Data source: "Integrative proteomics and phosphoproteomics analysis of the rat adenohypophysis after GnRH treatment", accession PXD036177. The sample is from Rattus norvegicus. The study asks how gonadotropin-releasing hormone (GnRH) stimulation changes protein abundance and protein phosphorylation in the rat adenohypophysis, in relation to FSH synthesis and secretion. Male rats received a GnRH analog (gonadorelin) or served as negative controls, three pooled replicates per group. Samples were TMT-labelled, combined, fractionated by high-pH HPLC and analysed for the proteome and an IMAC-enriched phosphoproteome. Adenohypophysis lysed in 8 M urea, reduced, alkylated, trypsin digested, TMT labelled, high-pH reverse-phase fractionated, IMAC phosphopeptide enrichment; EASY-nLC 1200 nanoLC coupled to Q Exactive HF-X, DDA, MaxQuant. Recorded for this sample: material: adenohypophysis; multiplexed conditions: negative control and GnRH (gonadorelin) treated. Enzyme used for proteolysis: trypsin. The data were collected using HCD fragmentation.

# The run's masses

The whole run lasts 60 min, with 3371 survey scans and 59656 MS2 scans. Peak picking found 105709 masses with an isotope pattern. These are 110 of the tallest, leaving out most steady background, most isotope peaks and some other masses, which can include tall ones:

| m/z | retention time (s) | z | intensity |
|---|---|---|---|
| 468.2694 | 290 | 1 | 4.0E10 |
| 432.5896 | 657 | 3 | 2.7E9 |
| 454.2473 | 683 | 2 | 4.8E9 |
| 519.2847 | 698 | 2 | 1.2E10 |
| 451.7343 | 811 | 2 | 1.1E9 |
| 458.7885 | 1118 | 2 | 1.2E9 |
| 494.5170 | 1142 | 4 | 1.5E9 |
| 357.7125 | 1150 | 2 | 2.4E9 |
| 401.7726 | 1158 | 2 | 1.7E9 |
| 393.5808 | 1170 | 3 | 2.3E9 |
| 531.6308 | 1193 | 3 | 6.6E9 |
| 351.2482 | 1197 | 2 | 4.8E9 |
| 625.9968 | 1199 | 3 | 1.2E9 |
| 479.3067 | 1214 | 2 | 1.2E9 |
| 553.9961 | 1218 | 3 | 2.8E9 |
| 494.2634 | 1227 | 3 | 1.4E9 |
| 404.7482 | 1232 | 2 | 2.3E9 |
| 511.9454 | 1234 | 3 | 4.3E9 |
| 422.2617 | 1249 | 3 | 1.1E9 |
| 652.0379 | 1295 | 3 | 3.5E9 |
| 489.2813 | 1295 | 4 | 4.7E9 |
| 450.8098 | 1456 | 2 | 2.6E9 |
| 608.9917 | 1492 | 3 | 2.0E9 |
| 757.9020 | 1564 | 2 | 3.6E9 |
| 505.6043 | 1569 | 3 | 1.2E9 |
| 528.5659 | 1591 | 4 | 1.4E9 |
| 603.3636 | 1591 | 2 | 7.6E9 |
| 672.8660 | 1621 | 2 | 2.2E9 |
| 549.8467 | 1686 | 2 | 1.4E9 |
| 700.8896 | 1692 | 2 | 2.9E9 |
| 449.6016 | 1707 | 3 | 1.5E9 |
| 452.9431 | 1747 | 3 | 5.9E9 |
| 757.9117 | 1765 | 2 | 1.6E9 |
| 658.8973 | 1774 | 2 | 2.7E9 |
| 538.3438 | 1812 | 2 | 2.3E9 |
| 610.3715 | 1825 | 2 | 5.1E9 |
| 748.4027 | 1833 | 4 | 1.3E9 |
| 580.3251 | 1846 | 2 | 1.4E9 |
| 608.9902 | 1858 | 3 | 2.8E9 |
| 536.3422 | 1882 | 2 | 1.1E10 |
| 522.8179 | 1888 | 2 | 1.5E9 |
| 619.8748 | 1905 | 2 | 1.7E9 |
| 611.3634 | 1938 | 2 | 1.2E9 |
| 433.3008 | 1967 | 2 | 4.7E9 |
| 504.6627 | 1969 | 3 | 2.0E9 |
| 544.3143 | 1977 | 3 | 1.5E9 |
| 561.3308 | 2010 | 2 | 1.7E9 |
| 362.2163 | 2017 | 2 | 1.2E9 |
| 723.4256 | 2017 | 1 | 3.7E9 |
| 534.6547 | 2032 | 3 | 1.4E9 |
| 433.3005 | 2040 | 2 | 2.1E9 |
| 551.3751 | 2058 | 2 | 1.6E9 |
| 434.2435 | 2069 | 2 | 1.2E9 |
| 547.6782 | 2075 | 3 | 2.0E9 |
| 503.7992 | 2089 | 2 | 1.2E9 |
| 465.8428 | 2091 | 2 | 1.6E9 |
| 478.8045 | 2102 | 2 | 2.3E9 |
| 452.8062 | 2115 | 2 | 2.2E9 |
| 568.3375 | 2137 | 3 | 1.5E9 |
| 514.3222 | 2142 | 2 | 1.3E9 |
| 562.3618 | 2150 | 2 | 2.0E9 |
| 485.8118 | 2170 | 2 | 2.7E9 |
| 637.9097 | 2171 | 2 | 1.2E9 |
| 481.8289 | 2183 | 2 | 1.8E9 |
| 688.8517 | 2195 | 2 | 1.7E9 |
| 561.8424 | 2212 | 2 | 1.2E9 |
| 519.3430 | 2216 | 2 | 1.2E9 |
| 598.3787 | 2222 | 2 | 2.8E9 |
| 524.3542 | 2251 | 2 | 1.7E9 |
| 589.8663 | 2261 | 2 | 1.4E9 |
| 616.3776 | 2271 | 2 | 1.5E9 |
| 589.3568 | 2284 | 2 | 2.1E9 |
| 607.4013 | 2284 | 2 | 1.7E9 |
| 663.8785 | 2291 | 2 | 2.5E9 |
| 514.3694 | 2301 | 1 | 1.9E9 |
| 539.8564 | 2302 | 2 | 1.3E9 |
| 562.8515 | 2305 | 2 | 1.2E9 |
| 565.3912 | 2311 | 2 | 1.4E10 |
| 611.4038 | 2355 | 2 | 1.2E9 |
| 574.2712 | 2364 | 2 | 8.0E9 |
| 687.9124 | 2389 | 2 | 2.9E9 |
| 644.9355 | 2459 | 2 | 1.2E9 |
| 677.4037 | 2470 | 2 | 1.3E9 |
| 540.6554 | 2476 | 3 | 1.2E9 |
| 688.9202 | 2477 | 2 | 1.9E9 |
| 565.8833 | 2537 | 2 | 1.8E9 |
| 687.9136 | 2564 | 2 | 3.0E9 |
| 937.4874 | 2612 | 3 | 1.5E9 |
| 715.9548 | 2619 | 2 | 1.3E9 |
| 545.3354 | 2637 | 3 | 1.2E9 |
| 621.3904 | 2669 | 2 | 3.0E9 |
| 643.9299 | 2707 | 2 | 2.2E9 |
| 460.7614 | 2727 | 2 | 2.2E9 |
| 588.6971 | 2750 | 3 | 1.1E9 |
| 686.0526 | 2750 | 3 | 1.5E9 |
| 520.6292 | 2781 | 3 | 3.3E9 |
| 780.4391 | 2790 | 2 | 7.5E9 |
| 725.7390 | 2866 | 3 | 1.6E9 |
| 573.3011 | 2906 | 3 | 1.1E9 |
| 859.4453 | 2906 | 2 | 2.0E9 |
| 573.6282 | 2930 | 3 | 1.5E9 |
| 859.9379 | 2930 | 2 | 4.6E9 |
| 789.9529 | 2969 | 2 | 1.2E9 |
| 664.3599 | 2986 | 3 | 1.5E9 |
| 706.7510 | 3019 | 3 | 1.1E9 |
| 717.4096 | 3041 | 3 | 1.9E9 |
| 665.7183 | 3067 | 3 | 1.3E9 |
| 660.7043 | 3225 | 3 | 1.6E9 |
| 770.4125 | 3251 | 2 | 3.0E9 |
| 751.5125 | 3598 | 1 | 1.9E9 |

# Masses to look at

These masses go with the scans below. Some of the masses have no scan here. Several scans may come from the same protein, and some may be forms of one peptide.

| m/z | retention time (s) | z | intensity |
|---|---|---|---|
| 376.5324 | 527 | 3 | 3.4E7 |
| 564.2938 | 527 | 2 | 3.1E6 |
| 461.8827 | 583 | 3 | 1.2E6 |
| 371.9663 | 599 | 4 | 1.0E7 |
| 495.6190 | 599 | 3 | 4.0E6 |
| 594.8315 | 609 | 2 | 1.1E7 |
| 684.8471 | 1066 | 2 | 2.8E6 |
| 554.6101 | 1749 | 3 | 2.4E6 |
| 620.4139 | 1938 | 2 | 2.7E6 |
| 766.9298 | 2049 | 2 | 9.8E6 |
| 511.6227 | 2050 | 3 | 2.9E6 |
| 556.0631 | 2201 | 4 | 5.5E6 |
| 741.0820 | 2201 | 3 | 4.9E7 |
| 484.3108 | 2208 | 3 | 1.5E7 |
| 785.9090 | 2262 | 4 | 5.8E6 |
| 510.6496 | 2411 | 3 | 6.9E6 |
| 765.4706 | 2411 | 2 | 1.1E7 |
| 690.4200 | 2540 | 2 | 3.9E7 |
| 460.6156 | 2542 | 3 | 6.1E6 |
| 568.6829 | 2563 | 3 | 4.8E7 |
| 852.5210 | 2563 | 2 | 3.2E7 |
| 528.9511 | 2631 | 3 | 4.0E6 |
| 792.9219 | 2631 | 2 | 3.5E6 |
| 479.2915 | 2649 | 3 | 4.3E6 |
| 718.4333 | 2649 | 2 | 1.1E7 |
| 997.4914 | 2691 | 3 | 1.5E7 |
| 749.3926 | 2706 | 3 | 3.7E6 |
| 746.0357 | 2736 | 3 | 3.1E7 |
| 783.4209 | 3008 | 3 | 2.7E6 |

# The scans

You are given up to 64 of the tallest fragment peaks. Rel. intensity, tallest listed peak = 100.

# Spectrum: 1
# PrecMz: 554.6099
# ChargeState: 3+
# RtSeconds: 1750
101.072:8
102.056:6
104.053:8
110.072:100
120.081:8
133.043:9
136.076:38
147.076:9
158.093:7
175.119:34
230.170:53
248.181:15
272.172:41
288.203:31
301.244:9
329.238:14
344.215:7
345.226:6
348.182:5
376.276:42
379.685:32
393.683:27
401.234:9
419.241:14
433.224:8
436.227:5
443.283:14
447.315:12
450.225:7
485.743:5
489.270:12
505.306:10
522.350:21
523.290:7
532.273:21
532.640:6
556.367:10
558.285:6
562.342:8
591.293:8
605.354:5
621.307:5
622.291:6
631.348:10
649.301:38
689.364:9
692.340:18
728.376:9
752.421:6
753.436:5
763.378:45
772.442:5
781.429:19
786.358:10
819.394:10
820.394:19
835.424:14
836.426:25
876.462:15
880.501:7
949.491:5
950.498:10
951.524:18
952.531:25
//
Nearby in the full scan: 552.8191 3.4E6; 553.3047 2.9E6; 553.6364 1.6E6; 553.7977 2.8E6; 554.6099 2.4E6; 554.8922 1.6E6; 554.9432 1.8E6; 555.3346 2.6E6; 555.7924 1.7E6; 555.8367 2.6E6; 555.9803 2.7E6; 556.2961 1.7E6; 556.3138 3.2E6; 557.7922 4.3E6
Peptide call: [+229.1629]-C[+57.0215]VC[+57.0215]HLATGDMLR - high
Protein: Adenylate kinase 2, mitochondrial (Ak2, P29410)
Ion assignments:
  104.053 Imm-M
  110.072 Imm-H
  133.043 Imm-C(cam)
  158.093 y1-NH3+
  175.119 y1+
  230.170 whole tag
  288.203 y2+
  393.683 b4++
  401.234 y3-H2O+
  419.241 y3+
  450.225 b5++
  485.743 b6++
  489.270 b2+
  591.293 y5+
  621.307 a3+
  622.291 b9++
  649.301 b3+
  692.340 y6+
  763.378 y7+
  786.358 b4+
  876.462 y8+

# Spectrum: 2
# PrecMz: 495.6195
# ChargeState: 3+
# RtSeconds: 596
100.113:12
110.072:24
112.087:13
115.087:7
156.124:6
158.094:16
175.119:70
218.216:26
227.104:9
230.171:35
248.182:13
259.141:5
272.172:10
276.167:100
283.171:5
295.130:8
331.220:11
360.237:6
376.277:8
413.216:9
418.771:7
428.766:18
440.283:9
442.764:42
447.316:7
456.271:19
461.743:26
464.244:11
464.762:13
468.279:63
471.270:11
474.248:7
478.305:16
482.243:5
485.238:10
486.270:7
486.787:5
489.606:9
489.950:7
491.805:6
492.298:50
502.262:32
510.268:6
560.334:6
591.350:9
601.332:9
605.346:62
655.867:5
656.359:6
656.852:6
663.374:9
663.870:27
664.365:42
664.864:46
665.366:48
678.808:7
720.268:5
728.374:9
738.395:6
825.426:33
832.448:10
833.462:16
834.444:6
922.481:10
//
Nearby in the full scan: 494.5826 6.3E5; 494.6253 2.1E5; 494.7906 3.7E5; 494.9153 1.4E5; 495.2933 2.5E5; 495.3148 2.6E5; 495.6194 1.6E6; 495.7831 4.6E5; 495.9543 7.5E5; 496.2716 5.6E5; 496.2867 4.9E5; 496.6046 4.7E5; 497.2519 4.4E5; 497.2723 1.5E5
Peptide call: [+229.1629]-K[+229.1629]C[+57.0215]HVPETR - high
Protein: Thimet oligopeptidase (Thop1, P24155)
Ion assignments:
  110.072 Imm-H
  112.087 Imm-R-NH3
  158.094 y1-NH3+
  175.119 y1+
  230.171 whole tag
  259.141 y2-NH3+
  276.167 y2+
  442.764 b3++
  485.238 y4-NH3+
  489.950 precursor-NH3+++
  492.298 b4++
  502.262 y4+
  601.332 y5+
  605.346 b6++
  655.867 b7++
  738.395 y6+
Further peaks fit a co-eluting peptide: [+229.1629]-THPPPGAEPQAR (3+, m/z 496.27): b2+ 468.279, y4+ 471.270, y7+ 728.374, y8+ 825.426, y9+ 922.481

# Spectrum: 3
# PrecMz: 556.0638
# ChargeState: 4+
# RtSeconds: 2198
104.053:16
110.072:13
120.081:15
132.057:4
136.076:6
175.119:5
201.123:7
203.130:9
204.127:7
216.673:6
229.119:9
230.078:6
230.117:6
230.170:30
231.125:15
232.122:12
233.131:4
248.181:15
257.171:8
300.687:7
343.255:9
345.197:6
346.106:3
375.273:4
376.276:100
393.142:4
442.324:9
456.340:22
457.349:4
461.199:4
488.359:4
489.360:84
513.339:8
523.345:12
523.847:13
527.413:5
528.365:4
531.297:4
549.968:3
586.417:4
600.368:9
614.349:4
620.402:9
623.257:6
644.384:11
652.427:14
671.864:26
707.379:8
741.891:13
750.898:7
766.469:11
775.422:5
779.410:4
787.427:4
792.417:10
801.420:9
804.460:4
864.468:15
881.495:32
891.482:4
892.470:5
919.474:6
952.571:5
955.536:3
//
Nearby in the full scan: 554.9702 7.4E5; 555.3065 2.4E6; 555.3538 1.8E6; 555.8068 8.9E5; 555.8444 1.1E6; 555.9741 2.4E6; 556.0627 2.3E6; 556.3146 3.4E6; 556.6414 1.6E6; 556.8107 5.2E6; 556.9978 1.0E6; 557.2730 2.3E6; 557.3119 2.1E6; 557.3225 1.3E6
Peptide call: [+229.1629]-TSILRPGGSEDASTMLK[+229.1629] - fairly high
Protein: Thimet oligopeptidase (Thop1, P24155)
Ion assignments:
  104.053 Imm-M
  230.170 whole tag
  376.276 y1+
  489.360 y2+
  614.349 b10++
  620.402 y3+
  671.864 b11++
  707.379 b12++
  741.891 b13-H2O++
  750.898 b13++
  792.417 b14-H2O++
  801.420 b14++

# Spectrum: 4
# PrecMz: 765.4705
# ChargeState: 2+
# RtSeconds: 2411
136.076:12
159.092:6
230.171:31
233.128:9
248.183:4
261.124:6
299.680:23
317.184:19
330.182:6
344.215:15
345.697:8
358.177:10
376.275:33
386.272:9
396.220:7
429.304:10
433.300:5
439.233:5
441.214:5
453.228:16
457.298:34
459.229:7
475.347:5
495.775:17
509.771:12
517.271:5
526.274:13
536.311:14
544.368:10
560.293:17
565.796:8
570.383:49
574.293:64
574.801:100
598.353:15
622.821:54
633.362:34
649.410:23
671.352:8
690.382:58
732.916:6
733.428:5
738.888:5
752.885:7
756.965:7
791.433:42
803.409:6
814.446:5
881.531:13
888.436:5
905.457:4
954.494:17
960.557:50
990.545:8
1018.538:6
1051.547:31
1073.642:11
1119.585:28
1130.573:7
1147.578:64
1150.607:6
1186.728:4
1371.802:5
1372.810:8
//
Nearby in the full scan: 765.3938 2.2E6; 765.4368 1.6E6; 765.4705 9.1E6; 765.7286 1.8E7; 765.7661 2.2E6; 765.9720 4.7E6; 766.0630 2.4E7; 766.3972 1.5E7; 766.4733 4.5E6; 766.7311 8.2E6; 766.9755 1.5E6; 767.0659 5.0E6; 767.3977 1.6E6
Peptide call: [+229.1629]-NILPVDSSVK[+229.1629] - high
Protein: Myocardin related transcription factor B (Mrtfb, A0A8I6GJE3)
Ion assignments:
  230.171 whole tag
  344.215 b1+
  376.275 y1+
  429.304 a2+
  457.298 b2+
  475.347 y2+
  544.368 y3-H2O+
  570.383 b3+
  649.410 y4+
  756.965 precursor-NH3++
  881.531 b6+
  960.557 y7+
  1073.642 y8+
  1186.728 y9+

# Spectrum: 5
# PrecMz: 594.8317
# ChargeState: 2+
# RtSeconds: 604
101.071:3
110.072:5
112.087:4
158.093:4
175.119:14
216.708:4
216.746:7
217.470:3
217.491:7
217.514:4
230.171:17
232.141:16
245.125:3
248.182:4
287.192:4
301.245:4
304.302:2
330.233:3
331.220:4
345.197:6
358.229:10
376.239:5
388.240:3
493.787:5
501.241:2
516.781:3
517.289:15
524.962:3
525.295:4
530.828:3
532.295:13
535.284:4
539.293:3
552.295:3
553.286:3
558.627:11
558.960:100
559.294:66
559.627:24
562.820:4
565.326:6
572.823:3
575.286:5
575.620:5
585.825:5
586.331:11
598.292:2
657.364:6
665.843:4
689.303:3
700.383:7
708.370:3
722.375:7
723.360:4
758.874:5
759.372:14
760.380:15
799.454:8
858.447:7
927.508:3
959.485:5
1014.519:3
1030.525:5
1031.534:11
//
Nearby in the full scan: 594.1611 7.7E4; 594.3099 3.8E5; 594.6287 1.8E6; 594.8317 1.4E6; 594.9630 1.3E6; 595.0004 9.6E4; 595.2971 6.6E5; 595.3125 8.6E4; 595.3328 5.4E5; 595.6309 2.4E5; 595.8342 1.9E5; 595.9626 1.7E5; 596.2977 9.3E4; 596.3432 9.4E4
Peptide call: [+229.1629]-TSNPAVQSR - fairly high
Protein: Myocardin related transcription factor B (Mrtfb, A0A8I6GJE3)
Ion assignments:
  101.071 Imm-Q
  112.087 Imm-R-NH3
  158.093 y1-NH3+
  175.119 y1+
  230.171 whole tag
  245.125 y2-NH3+
  331.220 b1+
  532.295 b3+
  585.825 precursor-H2O++
  657.364 y6+
  700.383 b5+
  799.454 b6+
  858.447 y8+
  927.508 b7+

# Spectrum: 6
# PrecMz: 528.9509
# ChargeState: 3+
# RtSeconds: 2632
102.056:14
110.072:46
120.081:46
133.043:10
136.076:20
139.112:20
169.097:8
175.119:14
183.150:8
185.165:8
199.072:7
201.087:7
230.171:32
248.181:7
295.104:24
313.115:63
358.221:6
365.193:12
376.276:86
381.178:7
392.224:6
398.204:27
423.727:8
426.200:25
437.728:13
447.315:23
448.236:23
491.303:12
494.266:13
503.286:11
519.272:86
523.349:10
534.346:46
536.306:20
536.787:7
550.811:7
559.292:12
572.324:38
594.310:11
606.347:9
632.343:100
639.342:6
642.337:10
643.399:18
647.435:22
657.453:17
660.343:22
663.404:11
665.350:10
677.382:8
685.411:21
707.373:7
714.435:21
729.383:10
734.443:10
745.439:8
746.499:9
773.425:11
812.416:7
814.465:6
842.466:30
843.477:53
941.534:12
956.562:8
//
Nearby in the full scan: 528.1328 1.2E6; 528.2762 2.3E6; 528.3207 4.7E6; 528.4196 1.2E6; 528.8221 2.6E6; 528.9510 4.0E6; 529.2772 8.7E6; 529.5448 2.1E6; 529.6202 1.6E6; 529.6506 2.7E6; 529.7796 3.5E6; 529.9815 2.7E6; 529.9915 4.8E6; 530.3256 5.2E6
Peptide call: [+229.1629]-DVDTIFEC[+57.0215]K[+229.1629] - high
Protein: Zinc finger protein 800 (Zfp800, A0A0G2JY61)
Ion assignments:
  102.056 Imm-E
  120.081 Imm-F
  133.043 Imm-C(cam)
  230.171 whole tag
  376.276 y1+
  398.204 y4-NH3++
  536.306 y2+
  559.292 b3+
  632.343 a4+
  642.337 b4-H2O+
  660.343 b4+
  665.350 y3+
  773.425 b5+
  812.416 y4+

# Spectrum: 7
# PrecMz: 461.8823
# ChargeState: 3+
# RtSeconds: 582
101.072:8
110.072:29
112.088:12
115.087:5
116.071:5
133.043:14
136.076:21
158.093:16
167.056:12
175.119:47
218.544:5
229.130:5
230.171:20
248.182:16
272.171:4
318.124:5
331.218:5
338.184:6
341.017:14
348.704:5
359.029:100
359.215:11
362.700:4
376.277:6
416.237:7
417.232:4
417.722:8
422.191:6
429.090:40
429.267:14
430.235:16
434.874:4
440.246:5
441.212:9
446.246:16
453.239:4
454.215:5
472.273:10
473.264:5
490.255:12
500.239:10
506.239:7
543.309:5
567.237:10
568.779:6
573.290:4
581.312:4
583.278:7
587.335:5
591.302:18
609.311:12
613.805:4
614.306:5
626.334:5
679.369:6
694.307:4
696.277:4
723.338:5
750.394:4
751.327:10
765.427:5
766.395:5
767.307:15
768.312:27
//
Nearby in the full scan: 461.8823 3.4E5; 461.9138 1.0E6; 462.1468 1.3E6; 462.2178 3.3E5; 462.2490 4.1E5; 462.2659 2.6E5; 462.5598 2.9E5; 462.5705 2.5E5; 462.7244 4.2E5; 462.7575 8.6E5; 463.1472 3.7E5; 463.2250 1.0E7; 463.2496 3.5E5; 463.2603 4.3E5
Peptide call: [+229.1629]-ESYQM[+15.9949]GHMR - fairly high
Protein: Disintegrin and metalloproteinase domain-containing protein 10 (Adam10, Q10743)
Ion assignments:
  101.072 Imm-Q
  110.072 Imm-H
  112.088 Imm-R-NH3
  136.076 Imm-Y
  158.093 y1-NH3+
  175.119 y1+
  230.171 whole tag
  331.218 a1+
  359.215 b1+
  446.246 b2+
  500.239 y4+
  581.312 a3+
  583.278 y5-CH4SO+
  591.302 b3-H2O+
  609.311 b3+

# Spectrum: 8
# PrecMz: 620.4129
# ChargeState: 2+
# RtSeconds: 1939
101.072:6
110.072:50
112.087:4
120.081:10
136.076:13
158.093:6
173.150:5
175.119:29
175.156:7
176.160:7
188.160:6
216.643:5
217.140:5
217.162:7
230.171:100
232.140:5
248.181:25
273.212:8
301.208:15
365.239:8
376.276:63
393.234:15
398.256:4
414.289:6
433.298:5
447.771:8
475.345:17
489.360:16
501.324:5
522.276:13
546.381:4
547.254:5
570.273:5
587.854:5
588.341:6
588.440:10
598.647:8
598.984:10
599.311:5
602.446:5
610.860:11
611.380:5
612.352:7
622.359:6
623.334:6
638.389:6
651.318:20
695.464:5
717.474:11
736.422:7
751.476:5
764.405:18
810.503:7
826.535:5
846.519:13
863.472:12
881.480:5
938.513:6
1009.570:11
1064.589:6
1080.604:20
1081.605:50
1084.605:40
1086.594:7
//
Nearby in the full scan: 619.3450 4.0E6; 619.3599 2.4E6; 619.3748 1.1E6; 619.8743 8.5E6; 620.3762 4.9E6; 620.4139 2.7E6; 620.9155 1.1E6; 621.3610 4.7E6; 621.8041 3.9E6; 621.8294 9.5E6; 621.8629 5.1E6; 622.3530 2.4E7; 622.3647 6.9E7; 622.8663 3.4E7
Peptide call: [+229.1629]-ALSHILK[+229.1629] - high
Protein: ubiquitinyl hydrolase 1 (Otud6b, A0A1W2Q6D9)
Ion assignments:
  110.072 Imm-H
  230.171 whole tag
  273.212 a1+
  301.208 b1+
  376.276 y1+
  414.289 b2+
  489.360 y2+
  501.324 b3+
  602.446 y3+
  638.389 b4+
  751.476 b5+
  826.535 y5+

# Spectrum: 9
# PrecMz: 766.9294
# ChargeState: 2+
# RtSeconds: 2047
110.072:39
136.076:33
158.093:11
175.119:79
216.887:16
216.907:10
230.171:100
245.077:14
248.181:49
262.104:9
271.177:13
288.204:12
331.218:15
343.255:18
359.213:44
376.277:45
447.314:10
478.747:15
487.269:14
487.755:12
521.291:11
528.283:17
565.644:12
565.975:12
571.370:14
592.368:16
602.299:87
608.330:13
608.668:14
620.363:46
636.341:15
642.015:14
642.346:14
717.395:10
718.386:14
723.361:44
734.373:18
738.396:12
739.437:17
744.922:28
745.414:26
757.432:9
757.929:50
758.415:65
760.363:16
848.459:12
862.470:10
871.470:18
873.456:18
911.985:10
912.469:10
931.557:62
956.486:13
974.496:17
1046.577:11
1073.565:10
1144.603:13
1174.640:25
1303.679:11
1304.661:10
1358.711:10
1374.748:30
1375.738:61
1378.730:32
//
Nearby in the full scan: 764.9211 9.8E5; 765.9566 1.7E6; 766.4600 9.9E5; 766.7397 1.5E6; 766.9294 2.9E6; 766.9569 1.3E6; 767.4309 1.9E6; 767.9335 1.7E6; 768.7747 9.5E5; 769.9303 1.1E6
Peptide call: [+229.1629]-EQDSALTVATLR - high
Protein: ubiquitinyl hydrolase 1 (Otud6b, A0A1W2Q6D9)
Ion assignments:
  158.093 y1-NH3+
  175.119 y1+
  230.171 whole tag
  271.177 y2-NH3+
  288.204 y2+
  331.218 a1+
  359.213 b1+
  487.269 b2+
  602.299 b3+
  757.929 precursor-H2O++
  758.415 precursor-NH3++
  760.363 b5+
  873.456 b6+
  931.557 y9+
  956.486 b7-H2O+
  974.496 b7+
  1046.577 y10+
  1073.565 b8+
  1144.603 b9+
  1174.640 y11+
  1358.711 b11+

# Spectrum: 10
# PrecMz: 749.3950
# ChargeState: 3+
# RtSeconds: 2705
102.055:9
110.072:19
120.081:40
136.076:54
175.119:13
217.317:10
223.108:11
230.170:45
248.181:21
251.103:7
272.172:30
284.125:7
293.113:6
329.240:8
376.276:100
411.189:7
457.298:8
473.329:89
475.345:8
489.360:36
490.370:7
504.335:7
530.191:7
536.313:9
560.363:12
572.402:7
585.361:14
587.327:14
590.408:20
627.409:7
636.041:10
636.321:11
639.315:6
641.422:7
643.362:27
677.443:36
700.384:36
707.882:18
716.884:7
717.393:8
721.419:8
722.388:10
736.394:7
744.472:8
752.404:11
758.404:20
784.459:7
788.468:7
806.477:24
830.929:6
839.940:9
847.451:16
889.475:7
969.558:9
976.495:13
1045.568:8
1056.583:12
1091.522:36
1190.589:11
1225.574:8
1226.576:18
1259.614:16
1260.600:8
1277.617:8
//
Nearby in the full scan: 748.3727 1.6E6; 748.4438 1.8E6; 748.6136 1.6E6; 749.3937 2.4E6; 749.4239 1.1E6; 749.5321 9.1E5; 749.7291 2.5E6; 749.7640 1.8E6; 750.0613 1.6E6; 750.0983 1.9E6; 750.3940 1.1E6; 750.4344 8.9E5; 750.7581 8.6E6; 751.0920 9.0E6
Peptide call: [+229.1629]-VGAQDFEDVSYESTLK[+229.1629] - high
Protein: Thimet oligopeptidase (Thop1, P24155)
Ion assignments:
  102.055 Imm-E
  120.081 Imm-F
  136.076 Imm-Y
  223.108 SY-CO internal
  230.170 whole tag
  251.103 SY internal
  293.113 YE internal
  329.240 b1+
  376.276 y1+
  457.298 b3+
  489.360 y2+
  572.402 y3-H2O+
  585.361 b4+
  590.408 y3+
  677.443 y4+
  700.384 b5+
  788.468 y5-H2O+
  806.477 y5+
  847.451 b6+
  976.495 b7+
  1056.583 y7+
  1091.522 b8+
  1190.589 b9+
  1259.614 b10-H2O+
  1260.600 b10-NH3+
  1277.617 b10+

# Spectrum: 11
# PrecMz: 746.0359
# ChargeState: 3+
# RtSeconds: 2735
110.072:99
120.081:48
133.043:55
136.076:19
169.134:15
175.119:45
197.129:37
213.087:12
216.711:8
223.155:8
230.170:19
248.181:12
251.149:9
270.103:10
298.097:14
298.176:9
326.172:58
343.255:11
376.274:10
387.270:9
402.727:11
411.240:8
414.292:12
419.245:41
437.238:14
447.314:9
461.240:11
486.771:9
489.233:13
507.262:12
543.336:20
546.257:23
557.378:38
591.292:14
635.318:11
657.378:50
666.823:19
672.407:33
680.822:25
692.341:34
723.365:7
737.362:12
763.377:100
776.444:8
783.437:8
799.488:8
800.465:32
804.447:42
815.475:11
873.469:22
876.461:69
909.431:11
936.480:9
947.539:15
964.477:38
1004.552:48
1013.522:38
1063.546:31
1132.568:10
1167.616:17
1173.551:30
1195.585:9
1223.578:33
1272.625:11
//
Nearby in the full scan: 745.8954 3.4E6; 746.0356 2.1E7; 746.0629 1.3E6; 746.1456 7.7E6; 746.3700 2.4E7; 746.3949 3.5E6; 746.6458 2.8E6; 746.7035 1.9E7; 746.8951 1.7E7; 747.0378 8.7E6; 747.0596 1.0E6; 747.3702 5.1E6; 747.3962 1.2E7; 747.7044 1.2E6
Compared with scan 1, this peptide measures about 574.28 Da heavier. Recurring here: scan 1's y1+, y3+, y5+, y6+, y7+ and y8+. Shifted by that mass, divided by the ion's charge: that scan's b2+ to 1063.546 (b7+ here), b3+ to 1223.578 (b8+ here), b4++ to 680.822 (b9++ here), b5++ to 737.362 (b10++ here), b9++ to 909.431 (b14++ here).
Peptide call: [+229.1629]-LAENFC[+57.0215]VC[+57.0215]HLATGDMLR - high
Protein: Adenylate kinase 2, mitochondrial (Ak2, P29410)
Ion assignments:
  110.072 Imm-H
  120.081 Imm-F
  133.043 Imm-C(cam)
  175.119 y1+
  223.155 HL-CO internal
  230.170 whole tag
  251.149 HL internal
  270.103 C[+57.0215]H-CO internal
  298.097 C[+57.0215]H internal
  343.255 b1+
  414.292 b2+
  419.245 y3+
  507.262 y9++
  543.336 b3+
  591.292 y5+
  657.378 b4+
  680.822 b9++
  692.341 y6+
  737.362 b10++
  763.377 y7+
  804.447 b5+
  876.461 y8+
  909.431 b14++
  936.480 a6+
  964.477 b6+
  1013.522 y9+
  1063.546 b7+
  1173.551 y10+
  1195.585 a8+
  1223.578 b8+
  1272.625 y11+

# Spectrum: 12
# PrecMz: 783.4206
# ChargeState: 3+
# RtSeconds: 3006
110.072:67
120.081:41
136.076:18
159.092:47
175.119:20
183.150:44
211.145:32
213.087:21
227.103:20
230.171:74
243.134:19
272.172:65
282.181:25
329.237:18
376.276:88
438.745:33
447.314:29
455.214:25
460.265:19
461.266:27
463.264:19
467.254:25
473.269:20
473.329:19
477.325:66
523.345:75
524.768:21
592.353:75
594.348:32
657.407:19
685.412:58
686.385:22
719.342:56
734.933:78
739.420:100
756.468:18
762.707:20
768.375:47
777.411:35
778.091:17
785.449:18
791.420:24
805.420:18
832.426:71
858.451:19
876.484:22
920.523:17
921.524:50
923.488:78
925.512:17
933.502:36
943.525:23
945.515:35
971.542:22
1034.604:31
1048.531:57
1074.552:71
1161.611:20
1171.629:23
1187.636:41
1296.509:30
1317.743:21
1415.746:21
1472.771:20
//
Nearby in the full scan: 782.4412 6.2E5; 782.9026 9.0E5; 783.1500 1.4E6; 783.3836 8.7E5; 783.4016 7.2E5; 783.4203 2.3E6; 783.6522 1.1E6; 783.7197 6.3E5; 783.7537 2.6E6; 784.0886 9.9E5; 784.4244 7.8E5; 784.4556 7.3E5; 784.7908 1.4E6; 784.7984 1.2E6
Peptide call: [+229.1629]-STEGDILELIDGHFDTK[+229.1629] - high
Protein: Enolase-phosphatase E1 (Enoph1, Q5PPH0)
Ion assignments:
  110.072 Imm-H
  120.081 Imm-F
  230.171 whole tag
  243.134 LE internal
  376.276 y1+
  438.745 y5++
  467.254 y6++
  477.325 y2+
  524.768 y7++
  592.353 y3+
  719.342 b5+
  739.420 y4+
  777.411 precursor-H2O+++
  805.420 b13++
  832.426 b6+
  876.484 y5+
  933.502 y6+
  945.515 b7+
  1048.531 y7+
  1074.552 b8+
  1161.611 y8+
  1187.636 b9+
  1415.746 b11+
  1472.771 b12+

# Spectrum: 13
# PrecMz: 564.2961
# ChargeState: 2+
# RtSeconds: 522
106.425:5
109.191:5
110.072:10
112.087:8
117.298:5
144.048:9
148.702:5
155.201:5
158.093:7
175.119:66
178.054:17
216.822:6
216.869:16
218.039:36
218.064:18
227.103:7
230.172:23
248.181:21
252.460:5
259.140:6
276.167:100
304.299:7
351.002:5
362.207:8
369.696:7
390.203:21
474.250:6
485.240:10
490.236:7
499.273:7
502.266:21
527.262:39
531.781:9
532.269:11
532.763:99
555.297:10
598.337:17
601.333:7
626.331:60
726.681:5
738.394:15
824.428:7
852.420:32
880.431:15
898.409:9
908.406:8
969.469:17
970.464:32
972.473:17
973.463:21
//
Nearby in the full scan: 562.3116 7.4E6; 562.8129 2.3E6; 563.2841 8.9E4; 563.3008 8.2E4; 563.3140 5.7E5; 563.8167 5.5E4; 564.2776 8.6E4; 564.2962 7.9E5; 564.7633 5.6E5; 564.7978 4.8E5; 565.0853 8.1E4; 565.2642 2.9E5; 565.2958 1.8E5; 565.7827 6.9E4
Against scan 2, the neutral mass is about 357.26 Da lighter. Shared peaks include scan 2's y1+, y2+, y4+, y5+ and y6+.
Peptide call: [+229.1629]-C[+57.0215]HVPETR - high
Protein: Thimet oligopeptidase (Thop1, P24155)
Ion assignments:
  110.072 Imm-H
  112.087 Imm-R-NH3
  158.093 y1-NH3+
  175.119 y1+
  227.103 PE internal
  230.172 whole tag
  259.140 y2-NH3+
  276.167 y2+
  362.207 a1+
  369.696 y6++
  390.203 b1+
  485.240 y4-NH3+
  499.273 a2+
  502.266 y4+
  527.262 b2+
  555.297 precursor-H2O++
  598.337 a3+
  601.333 y5+
  626.331 b3+
  738.394 y6+
  824.428 a5+
  852.420 b5+

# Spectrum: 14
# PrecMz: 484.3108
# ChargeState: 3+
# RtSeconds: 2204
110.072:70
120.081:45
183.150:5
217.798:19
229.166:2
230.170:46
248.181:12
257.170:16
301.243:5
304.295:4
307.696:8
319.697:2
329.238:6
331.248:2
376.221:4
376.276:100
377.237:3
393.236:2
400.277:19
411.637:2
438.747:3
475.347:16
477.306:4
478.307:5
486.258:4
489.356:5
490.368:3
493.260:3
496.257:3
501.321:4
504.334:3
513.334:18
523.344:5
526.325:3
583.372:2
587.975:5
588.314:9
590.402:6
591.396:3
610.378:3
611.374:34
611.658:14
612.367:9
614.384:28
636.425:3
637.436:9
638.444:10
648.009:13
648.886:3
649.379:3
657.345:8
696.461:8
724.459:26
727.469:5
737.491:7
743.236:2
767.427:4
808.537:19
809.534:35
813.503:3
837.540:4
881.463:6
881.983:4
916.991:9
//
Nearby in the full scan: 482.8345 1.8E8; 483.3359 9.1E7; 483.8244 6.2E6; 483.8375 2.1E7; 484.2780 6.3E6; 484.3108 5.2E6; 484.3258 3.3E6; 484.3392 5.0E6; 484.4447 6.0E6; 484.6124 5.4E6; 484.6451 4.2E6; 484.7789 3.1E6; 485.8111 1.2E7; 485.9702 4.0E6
Peptide call: [+229.1629]-GLPNLITHK[+229.1629] - high
Protein: Zinc finger protein 800 (Zfp800, A0A0G2JY61)
Ion assignments:
  110.072 Imm-H
  230.170 whole tag
  257.170 y2++
  307.696 y3++
  376.276 y1+
  400.277 b2+
  478.307 precursor-H2O+++
  513.334 y2+
  526.325 y7++
  611.374 b4+
  614.384 y3+
  696.461 a5+
  724.459 b5+
  727.469 y4+
  837.540 b6+

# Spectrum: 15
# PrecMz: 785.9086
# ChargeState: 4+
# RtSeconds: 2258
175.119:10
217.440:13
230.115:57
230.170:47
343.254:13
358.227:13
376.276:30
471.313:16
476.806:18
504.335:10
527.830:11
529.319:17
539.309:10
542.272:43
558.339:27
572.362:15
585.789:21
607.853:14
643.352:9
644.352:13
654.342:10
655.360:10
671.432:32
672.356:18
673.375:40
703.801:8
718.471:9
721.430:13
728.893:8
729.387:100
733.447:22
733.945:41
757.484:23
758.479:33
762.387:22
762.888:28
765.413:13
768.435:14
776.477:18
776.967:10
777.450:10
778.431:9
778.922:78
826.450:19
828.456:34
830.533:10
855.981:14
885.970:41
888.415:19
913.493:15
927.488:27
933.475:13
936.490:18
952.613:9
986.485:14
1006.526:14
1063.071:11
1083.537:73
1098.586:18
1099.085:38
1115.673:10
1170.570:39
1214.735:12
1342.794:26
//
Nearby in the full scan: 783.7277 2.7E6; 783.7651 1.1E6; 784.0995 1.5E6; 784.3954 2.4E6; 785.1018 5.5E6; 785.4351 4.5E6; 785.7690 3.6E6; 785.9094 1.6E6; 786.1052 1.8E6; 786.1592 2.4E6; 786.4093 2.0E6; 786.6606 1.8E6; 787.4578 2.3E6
Peptide call: [+229.1629]-MK[+229.1629]PPAAC[+57.0215]AGDVVDTVSPC[+57.0215]STVNHLR - high
Protein: Thimet oligopeptidase (Thop1, P24155)
Ion assignments:
  175.119 y1+
  230.170 whole tag
  527.830 b6++
  539.309 y4+
  542.272 y9++
  585.789 y10++
  718.471 b2+
  729.387 b10++
  778.922 b11++
  826.450 y7+
  828.456 b12++
  885.970 b13++
  936.490 b14++
  986.485 y8+
  1083.537 y9+
  1170.570 y10+

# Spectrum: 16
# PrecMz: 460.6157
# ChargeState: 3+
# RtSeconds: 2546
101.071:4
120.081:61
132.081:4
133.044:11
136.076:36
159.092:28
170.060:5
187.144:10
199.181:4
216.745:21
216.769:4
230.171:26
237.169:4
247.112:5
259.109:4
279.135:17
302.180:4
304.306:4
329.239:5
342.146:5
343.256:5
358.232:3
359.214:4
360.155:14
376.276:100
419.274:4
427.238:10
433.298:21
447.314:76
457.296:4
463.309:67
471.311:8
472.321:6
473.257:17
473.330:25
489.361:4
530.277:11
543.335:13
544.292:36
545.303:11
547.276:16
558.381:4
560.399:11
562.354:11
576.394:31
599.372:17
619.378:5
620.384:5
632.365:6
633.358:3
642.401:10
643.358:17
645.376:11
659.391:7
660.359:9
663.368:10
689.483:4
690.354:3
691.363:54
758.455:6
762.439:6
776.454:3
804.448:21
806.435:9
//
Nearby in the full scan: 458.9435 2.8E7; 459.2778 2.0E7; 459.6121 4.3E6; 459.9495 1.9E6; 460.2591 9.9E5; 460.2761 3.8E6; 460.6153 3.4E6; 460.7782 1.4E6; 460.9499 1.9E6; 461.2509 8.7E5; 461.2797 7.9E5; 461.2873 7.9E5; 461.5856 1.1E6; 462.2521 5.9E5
Peptide call: [+229.1629]-QDAFLLSK[+229.1629] - high
Protein: Thimet oligopeptidase (Thop1, P24155)
Ion assignments:
  101.071 Imm-Q
  120.081 Imm-F
  230.171 whole tag
  358.232 b1+
  376.276 y1+
  463.309 y2+
  473.257 b2+
  544.292 b3+
  558.381 y3-H2O+
  576.394 y3+
  663.368 a4+
  689.483 y4+
  691.363 b4+
  776.454 a5+
  804.448 b5+

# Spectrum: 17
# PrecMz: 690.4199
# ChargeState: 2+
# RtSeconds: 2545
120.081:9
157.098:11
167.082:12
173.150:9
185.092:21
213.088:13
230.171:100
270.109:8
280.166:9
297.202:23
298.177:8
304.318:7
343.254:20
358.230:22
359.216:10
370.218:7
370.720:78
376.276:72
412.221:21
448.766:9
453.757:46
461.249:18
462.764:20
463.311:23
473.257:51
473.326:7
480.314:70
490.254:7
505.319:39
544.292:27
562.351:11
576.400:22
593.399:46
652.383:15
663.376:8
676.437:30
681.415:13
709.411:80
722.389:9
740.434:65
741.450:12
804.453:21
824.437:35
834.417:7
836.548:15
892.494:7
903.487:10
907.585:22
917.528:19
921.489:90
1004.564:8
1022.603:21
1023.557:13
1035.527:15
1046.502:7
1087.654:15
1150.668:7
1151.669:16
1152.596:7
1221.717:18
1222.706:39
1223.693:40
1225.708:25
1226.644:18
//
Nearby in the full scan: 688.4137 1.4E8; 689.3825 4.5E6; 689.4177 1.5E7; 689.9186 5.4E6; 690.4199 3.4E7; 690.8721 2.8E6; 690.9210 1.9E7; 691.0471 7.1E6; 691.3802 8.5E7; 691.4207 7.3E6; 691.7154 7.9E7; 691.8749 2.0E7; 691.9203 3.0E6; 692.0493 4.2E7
The same neutral mass as scan 16, in a different charge state and at about the same time. Recurring here: that scan's b1+, b2+, b3+, b5+, y1+, y2+ and y3+.
Peptide call: [+229.1629]-QDAFLLSK[+229.1629] - high
Protein: Thimet oligopeptidase (Thop1, P24155)
Ion assignments:
  120.081 Imm-F
  230.171 whole tag
  358.230 b1+
  376.276 y1+
  463.311 y2+
  473.257 b2+
  544.292 b3+
  576.400 y3+
  681.415 precursor-H2O++
  804.453 b5+
  836.548 y5+
  907.585 y6+
  917.528 b6+
  1004.564 b7+
  1022.603 y7+

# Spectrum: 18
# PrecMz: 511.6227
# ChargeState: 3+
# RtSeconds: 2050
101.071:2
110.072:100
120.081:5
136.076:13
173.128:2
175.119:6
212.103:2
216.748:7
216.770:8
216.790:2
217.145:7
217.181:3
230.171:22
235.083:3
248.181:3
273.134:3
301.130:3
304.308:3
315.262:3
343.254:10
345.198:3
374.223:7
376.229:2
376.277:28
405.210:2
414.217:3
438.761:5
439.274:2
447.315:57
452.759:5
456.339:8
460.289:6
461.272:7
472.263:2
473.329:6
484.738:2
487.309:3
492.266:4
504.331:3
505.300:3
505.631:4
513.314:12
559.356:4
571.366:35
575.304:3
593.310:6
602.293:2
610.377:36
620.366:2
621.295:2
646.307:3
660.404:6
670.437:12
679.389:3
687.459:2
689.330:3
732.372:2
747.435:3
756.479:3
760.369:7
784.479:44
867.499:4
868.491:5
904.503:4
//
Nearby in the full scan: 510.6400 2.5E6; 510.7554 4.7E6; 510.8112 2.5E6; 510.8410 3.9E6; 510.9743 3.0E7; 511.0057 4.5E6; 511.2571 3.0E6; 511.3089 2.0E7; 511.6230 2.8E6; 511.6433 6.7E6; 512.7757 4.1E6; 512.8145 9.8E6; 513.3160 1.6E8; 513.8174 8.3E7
Same neutral mass as scan 9, at another charge and at about the same time. The peaks in common include scan 9's b3+, b5+ and y1+.
Peptide call: [+229.1629]-EQDSALTVATLR - fairly high
Protein: ubiquitinyl hydrolase 1 (Otud6b, A0A1W2Q6D9)
Ion assignments:
  101.071 Imm-Q
  175.119 y1+
  230.171 whole tag
  460.289 y4+
  559.356 y5+
  602.293 b3+
  660.404 y6+
  689.330 b4+
  732.372 a5+
  760.369 b5+
Further peaks fit a co-eluting peptide: [+229.1629]-LIDVNHYAK[+229.1629] (3+, m/z 510.97): y1+ 376.277, y2+ 447.315, b2+ 456.339, b3+ 571.366, y3+ 610.377, b4+ 670.437, y4+ 747.435, b5+ 784.479

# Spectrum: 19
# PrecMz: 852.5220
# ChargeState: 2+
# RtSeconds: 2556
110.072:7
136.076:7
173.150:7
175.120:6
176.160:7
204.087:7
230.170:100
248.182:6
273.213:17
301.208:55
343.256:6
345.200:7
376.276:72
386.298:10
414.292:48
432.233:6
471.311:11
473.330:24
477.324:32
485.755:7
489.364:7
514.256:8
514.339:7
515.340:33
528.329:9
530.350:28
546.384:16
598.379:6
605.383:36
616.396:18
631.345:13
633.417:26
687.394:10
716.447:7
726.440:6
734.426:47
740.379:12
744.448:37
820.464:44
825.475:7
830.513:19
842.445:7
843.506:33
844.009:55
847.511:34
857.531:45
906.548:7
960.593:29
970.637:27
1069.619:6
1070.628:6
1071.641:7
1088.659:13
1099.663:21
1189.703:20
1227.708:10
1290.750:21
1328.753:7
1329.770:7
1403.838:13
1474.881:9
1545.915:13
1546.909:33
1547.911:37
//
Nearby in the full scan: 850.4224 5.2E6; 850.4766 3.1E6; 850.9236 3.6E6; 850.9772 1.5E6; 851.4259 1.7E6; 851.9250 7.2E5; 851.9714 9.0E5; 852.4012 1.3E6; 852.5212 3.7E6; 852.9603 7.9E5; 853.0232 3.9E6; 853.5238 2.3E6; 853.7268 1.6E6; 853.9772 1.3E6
Peptide call: [+229.1629]-ALTTQLIEQTK[+229.1629] - high
Protein: Thimet oligopeptidase (Thop1, P24155)
Ion assignments:
  230.170 whole tag
  273.213 a1+
  301.208 b1+
  376.276 y1+
  386.298 a2+
  414.292 b2+
  477.324 y2+
  515.340 b3+
  598.379 b4-H2O+
  605.383 y3+
  716.447 a5+
  726.440 b5-H2O+
  734.426 y4+
  744.448 b5+
  844.009 precursor-NH3++
  847.511 y5+
  857.531 b6+
  960.593 y6+
  1088.659 y7+
  1099.663 b8+
  1189.703 y8+
  1227.708 b9+
  1290.750 y9+
  1328.753 b10+
  1403.838 y10+
Further peaks fit a co-eluting peptide: [+229.1629]-IQC[+57.0215]PNQGC[+57.0215]EAVYSSVSGLK[+229.1629] (3+, m/z 852.44): b2+ 471.311, y2+ 489.364, y3+ 546.384, b3+ 631.345, y4+ 633.417, b5+ 842.445, y7+ 906.548

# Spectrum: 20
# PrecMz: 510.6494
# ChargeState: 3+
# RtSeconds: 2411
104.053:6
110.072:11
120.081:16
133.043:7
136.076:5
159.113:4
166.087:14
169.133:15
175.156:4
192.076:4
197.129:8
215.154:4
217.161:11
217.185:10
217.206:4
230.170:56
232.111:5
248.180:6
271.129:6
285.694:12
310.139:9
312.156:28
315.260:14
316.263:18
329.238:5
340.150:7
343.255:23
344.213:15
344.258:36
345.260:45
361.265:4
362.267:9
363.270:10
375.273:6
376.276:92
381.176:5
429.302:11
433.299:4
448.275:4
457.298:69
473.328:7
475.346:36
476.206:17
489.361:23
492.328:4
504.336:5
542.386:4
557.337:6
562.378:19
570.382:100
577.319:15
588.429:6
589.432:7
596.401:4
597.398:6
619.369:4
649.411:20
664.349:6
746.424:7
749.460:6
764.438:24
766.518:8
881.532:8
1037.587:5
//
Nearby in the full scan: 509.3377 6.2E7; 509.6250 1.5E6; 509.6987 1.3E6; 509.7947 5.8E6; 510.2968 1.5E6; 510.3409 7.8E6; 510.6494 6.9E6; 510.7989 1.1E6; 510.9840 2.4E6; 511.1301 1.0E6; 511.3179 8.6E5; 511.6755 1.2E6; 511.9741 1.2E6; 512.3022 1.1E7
Same neutral mass as scan 4, at another charge and at about the same time. The peaks in common include that scan's b1+, b2+, b3+, b6+, y1+, y2+ and y4+.
Peptide call: [+229.1629]-NILPVDSSVK[+229.1629] - high
Protein: Myocardin related transcription factor B (Mrtfb, A0A8I6GJE3)
Ion assignments:
  169.133 PV-CO internal
  197.129 PV internal
  230.170 whole tag
  312.156 PVD internal
  344.213 b1+
  376.276 y1+
  429.302 a2+
  457.298 b2+
  475.346 y2+
  542.386 a3+
  562.378 y3+
  570.382 b3+
  649.411 y4+
  746.424 y5-H2O+
  764.438 y5+
  881.532 b6+
  1037.587 b8-H2O+

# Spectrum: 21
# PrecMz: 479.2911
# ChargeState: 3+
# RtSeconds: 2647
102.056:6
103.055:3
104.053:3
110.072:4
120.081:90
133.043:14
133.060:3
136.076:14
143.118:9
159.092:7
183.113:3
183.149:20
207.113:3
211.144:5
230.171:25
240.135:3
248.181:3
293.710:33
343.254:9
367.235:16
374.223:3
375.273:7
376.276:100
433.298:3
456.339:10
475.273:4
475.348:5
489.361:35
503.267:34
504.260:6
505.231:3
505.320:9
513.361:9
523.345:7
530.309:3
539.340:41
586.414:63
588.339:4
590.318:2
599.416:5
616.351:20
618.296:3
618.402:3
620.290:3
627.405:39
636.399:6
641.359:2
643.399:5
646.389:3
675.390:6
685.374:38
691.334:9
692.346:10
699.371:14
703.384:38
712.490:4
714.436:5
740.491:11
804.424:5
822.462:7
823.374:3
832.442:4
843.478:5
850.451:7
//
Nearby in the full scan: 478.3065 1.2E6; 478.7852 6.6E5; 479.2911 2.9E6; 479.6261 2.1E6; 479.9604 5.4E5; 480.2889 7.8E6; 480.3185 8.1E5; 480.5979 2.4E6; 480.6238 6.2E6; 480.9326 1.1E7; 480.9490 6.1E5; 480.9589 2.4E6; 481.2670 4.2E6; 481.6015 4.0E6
Peptide call: [+229.1629]-SGEISFPIK[+229.1629] - high
Protein: Myocardin related transcription factor B (Mrtfb, A0A8I6GJE3)
Ion assignments:
  102.056 Imm-E
  120.081 Imm-F
  183.149 PI-CO internal
  211.144 PI internal
  230.171 whole tag
  293.710 y3++
  374.223 b2+
  376.276 y1+
  475.273 a3+
  489.361 y2+
  503.267 b3+
  586.414 y3+
  616.351 b4+
  675.390 a5+
  685.374 b5-H2O+
  703.384 b5+
  822.462 a6+
  832.442 b6-H2O+
  850.451 b6+

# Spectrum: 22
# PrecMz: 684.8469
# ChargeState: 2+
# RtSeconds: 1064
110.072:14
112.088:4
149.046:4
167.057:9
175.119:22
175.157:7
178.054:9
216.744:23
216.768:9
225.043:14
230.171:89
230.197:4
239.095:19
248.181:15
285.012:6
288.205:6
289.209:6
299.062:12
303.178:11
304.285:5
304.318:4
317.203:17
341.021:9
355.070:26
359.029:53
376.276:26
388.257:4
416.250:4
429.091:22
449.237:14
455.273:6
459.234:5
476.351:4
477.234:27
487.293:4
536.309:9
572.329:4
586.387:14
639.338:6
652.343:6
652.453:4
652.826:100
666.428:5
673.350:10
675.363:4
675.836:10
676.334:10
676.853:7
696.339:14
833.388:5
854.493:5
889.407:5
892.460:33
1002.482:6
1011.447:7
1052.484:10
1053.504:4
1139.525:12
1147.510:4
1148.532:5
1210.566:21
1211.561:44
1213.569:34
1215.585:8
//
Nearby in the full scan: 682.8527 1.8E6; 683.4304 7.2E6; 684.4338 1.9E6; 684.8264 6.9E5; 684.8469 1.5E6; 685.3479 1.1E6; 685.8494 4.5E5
Peptide call: [+229.1629]-SC[+57.0215]PVC[+57.0215]C[+57.0215]K[+229.1629] - high
Protein: Zinc finger protein 800 (Zfp800, A0A0G2JY61)
Ion assignments:
  230.171 whole tag
  289.209 a1+
  317.203 b1+
  376.276 y1+
  449.237 a2+
  477.234 b2+
  536.309 y2+
  673.350 b4+
  675.836 precursor-H2O++
  676.334 precursor-NH3++
  696.339 y3+
  833.388 b5+
  892.460 y5+
  1052.484 y6+

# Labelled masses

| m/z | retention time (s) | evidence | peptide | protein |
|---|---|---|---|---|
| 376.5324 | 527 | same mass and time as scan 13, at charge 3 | [+229.1629]-C[+57.0215]HVPETR | Thop1 |
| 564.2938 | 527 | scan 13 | [+229.1629]-C[+57.0215]HVPETR | Thop1 |
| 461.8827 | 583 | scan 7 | [+229.1629]-ESYQM[+15.9949]GHMR | Adam10 |
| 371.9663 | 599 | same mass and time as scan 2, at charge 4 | [+229.1629]-K[+229.1629]C[+57.0215]HVPETR | Thop1 |
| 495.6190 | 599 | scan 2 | [+229.1629]-K[+229.1629]C[+57.0215]HVPETR | Thop1 |
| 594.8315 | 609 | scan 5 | [+229.1629]-TSNPAVQSR | Mrtfb |
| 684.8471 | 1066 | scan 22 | [+229.1629]-SC[+57.0215]PVC[+57.0215]C[+57.0215]K[+229.1629] | Zfp800 |
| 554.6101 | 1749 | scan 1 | [+229.1629]-C[+57.0215]VC[+57.0215]HLATGDMLR | Ak2 |
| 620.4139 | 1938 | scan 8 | [+229.1629]-ALSHILK[+229.1629] | Otud6b |
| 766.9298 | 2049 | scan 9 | [+229.1629]-EQDSALTVATLR | Otud6b |
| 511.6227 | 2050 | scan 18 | [+229.1629]-EQDSALTVATLR | Otud6b |
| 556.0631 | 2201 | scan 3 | [+229.1629]-TSILRPGGSEDASTMLK[+229.1629] | Thop1 |
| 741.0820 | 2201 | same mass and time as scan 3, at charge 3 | [+229.1629]-TSILRPGGSEDASTMLK[+229.1629] | Thop1 |
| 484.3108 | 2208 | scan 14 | [+229.1629]-GLPNLITHK[+229.1629] | Zfp800 |
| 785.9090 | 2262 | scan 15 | [+229.1629]-MK[+229.1629]PPAAC[+57.0215]AGDVVDTVSPC[+57.0215]STVNHLR | Thop1 |
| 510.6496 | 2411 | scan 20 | [+229.1629]-NILPVDSSVK[+229.1629] | Mrtfb |
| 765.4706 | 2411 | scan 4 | [+229.1629]-NILPVDSSVK[+229.1629] | Mrtfb |
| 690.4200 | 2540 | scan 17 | [+229.1629]-QDAFLLSK[+229.1629] | Thop1 |
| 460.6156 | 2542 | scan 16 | [+229.1629]-QDAFLLSK[+229.1629] | Thop1 |
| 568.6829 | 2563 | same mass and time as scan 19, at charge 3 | [+229.1629]-ALTTQLIEQTK[+229.1629] | Thop1 |
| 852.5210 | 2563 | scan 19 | [+229.1629]-ALTTQLIEQTK[+229.1629] | Thop1 |
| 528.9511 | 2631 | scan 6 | [+229.1629]-DVDTIFEC[+57.0215]K[+229.1629] | Zfp800 |
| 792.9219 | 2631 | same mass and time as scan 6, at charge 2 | [+229.1629]-DVDTIFEC[+57.0215]K[+229.1629] | Zfp800 |
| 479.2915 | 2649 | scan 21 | [+229.1629]-SGEISFPIK[+229.1629] | Mrtfb |
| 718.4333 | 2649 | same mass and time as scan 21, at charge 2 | [+229.1629]-SGEISFPIK[+229.1629] | Mrtfb |
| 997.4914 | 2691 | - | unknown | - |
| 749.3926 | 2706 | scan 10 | [+229.1629]-VGAQDFEDVSYESTLK[+229.1629] | Thop1 |
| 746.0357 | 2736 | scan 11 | [+229.1629]-LAENFC[+57.0215]VC[+57.0215]HLATGDMLR | Ak2 |
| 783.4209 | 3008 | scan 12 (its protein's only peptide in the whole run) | [+229.1629]-STEGDILELIDGHFDTK[+229.1629] | Enoph1 (rests on one peptide) |

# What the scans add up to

- Scans 1 and 11: 2 peptides of Adenylate kinase 2, mitochondrial (Ak2, P29410). These scans cover residues 35-51 of its 239 residues.
- Scans 2, 3, 10, 13, 15, 16, 17 and 19: 7 peptides of Thimet oligopeptidase (Thop1, P24155). These scans cover residues 1-25, 35-45, 51-66, 230-237, 643-659 and 668-675 of its 687 residues.
- Scans 4, 5, 20 and 21: 3 peptides of Myocardin related transcription factor B (Mrtfb, A0A8I6GJE3). These scans cover residues 192-201, 856-864 and 945-953 of its 1124 residues.
- Scans 6, 14 and 22: 3 peptides of Zinc finger protein 800 (Zfp800, A0A0G2JY61). These scans cover residues 64-72, 80-88 and 289-295 of its 717 residues.
- Scans 8, 9 and 18: 2 peptides of ubiquitinyl hydrolase 1 (Otud6b, A0A1W2Q6D9). These scans cover residues 200-211 and 264-270 of its 333 residues.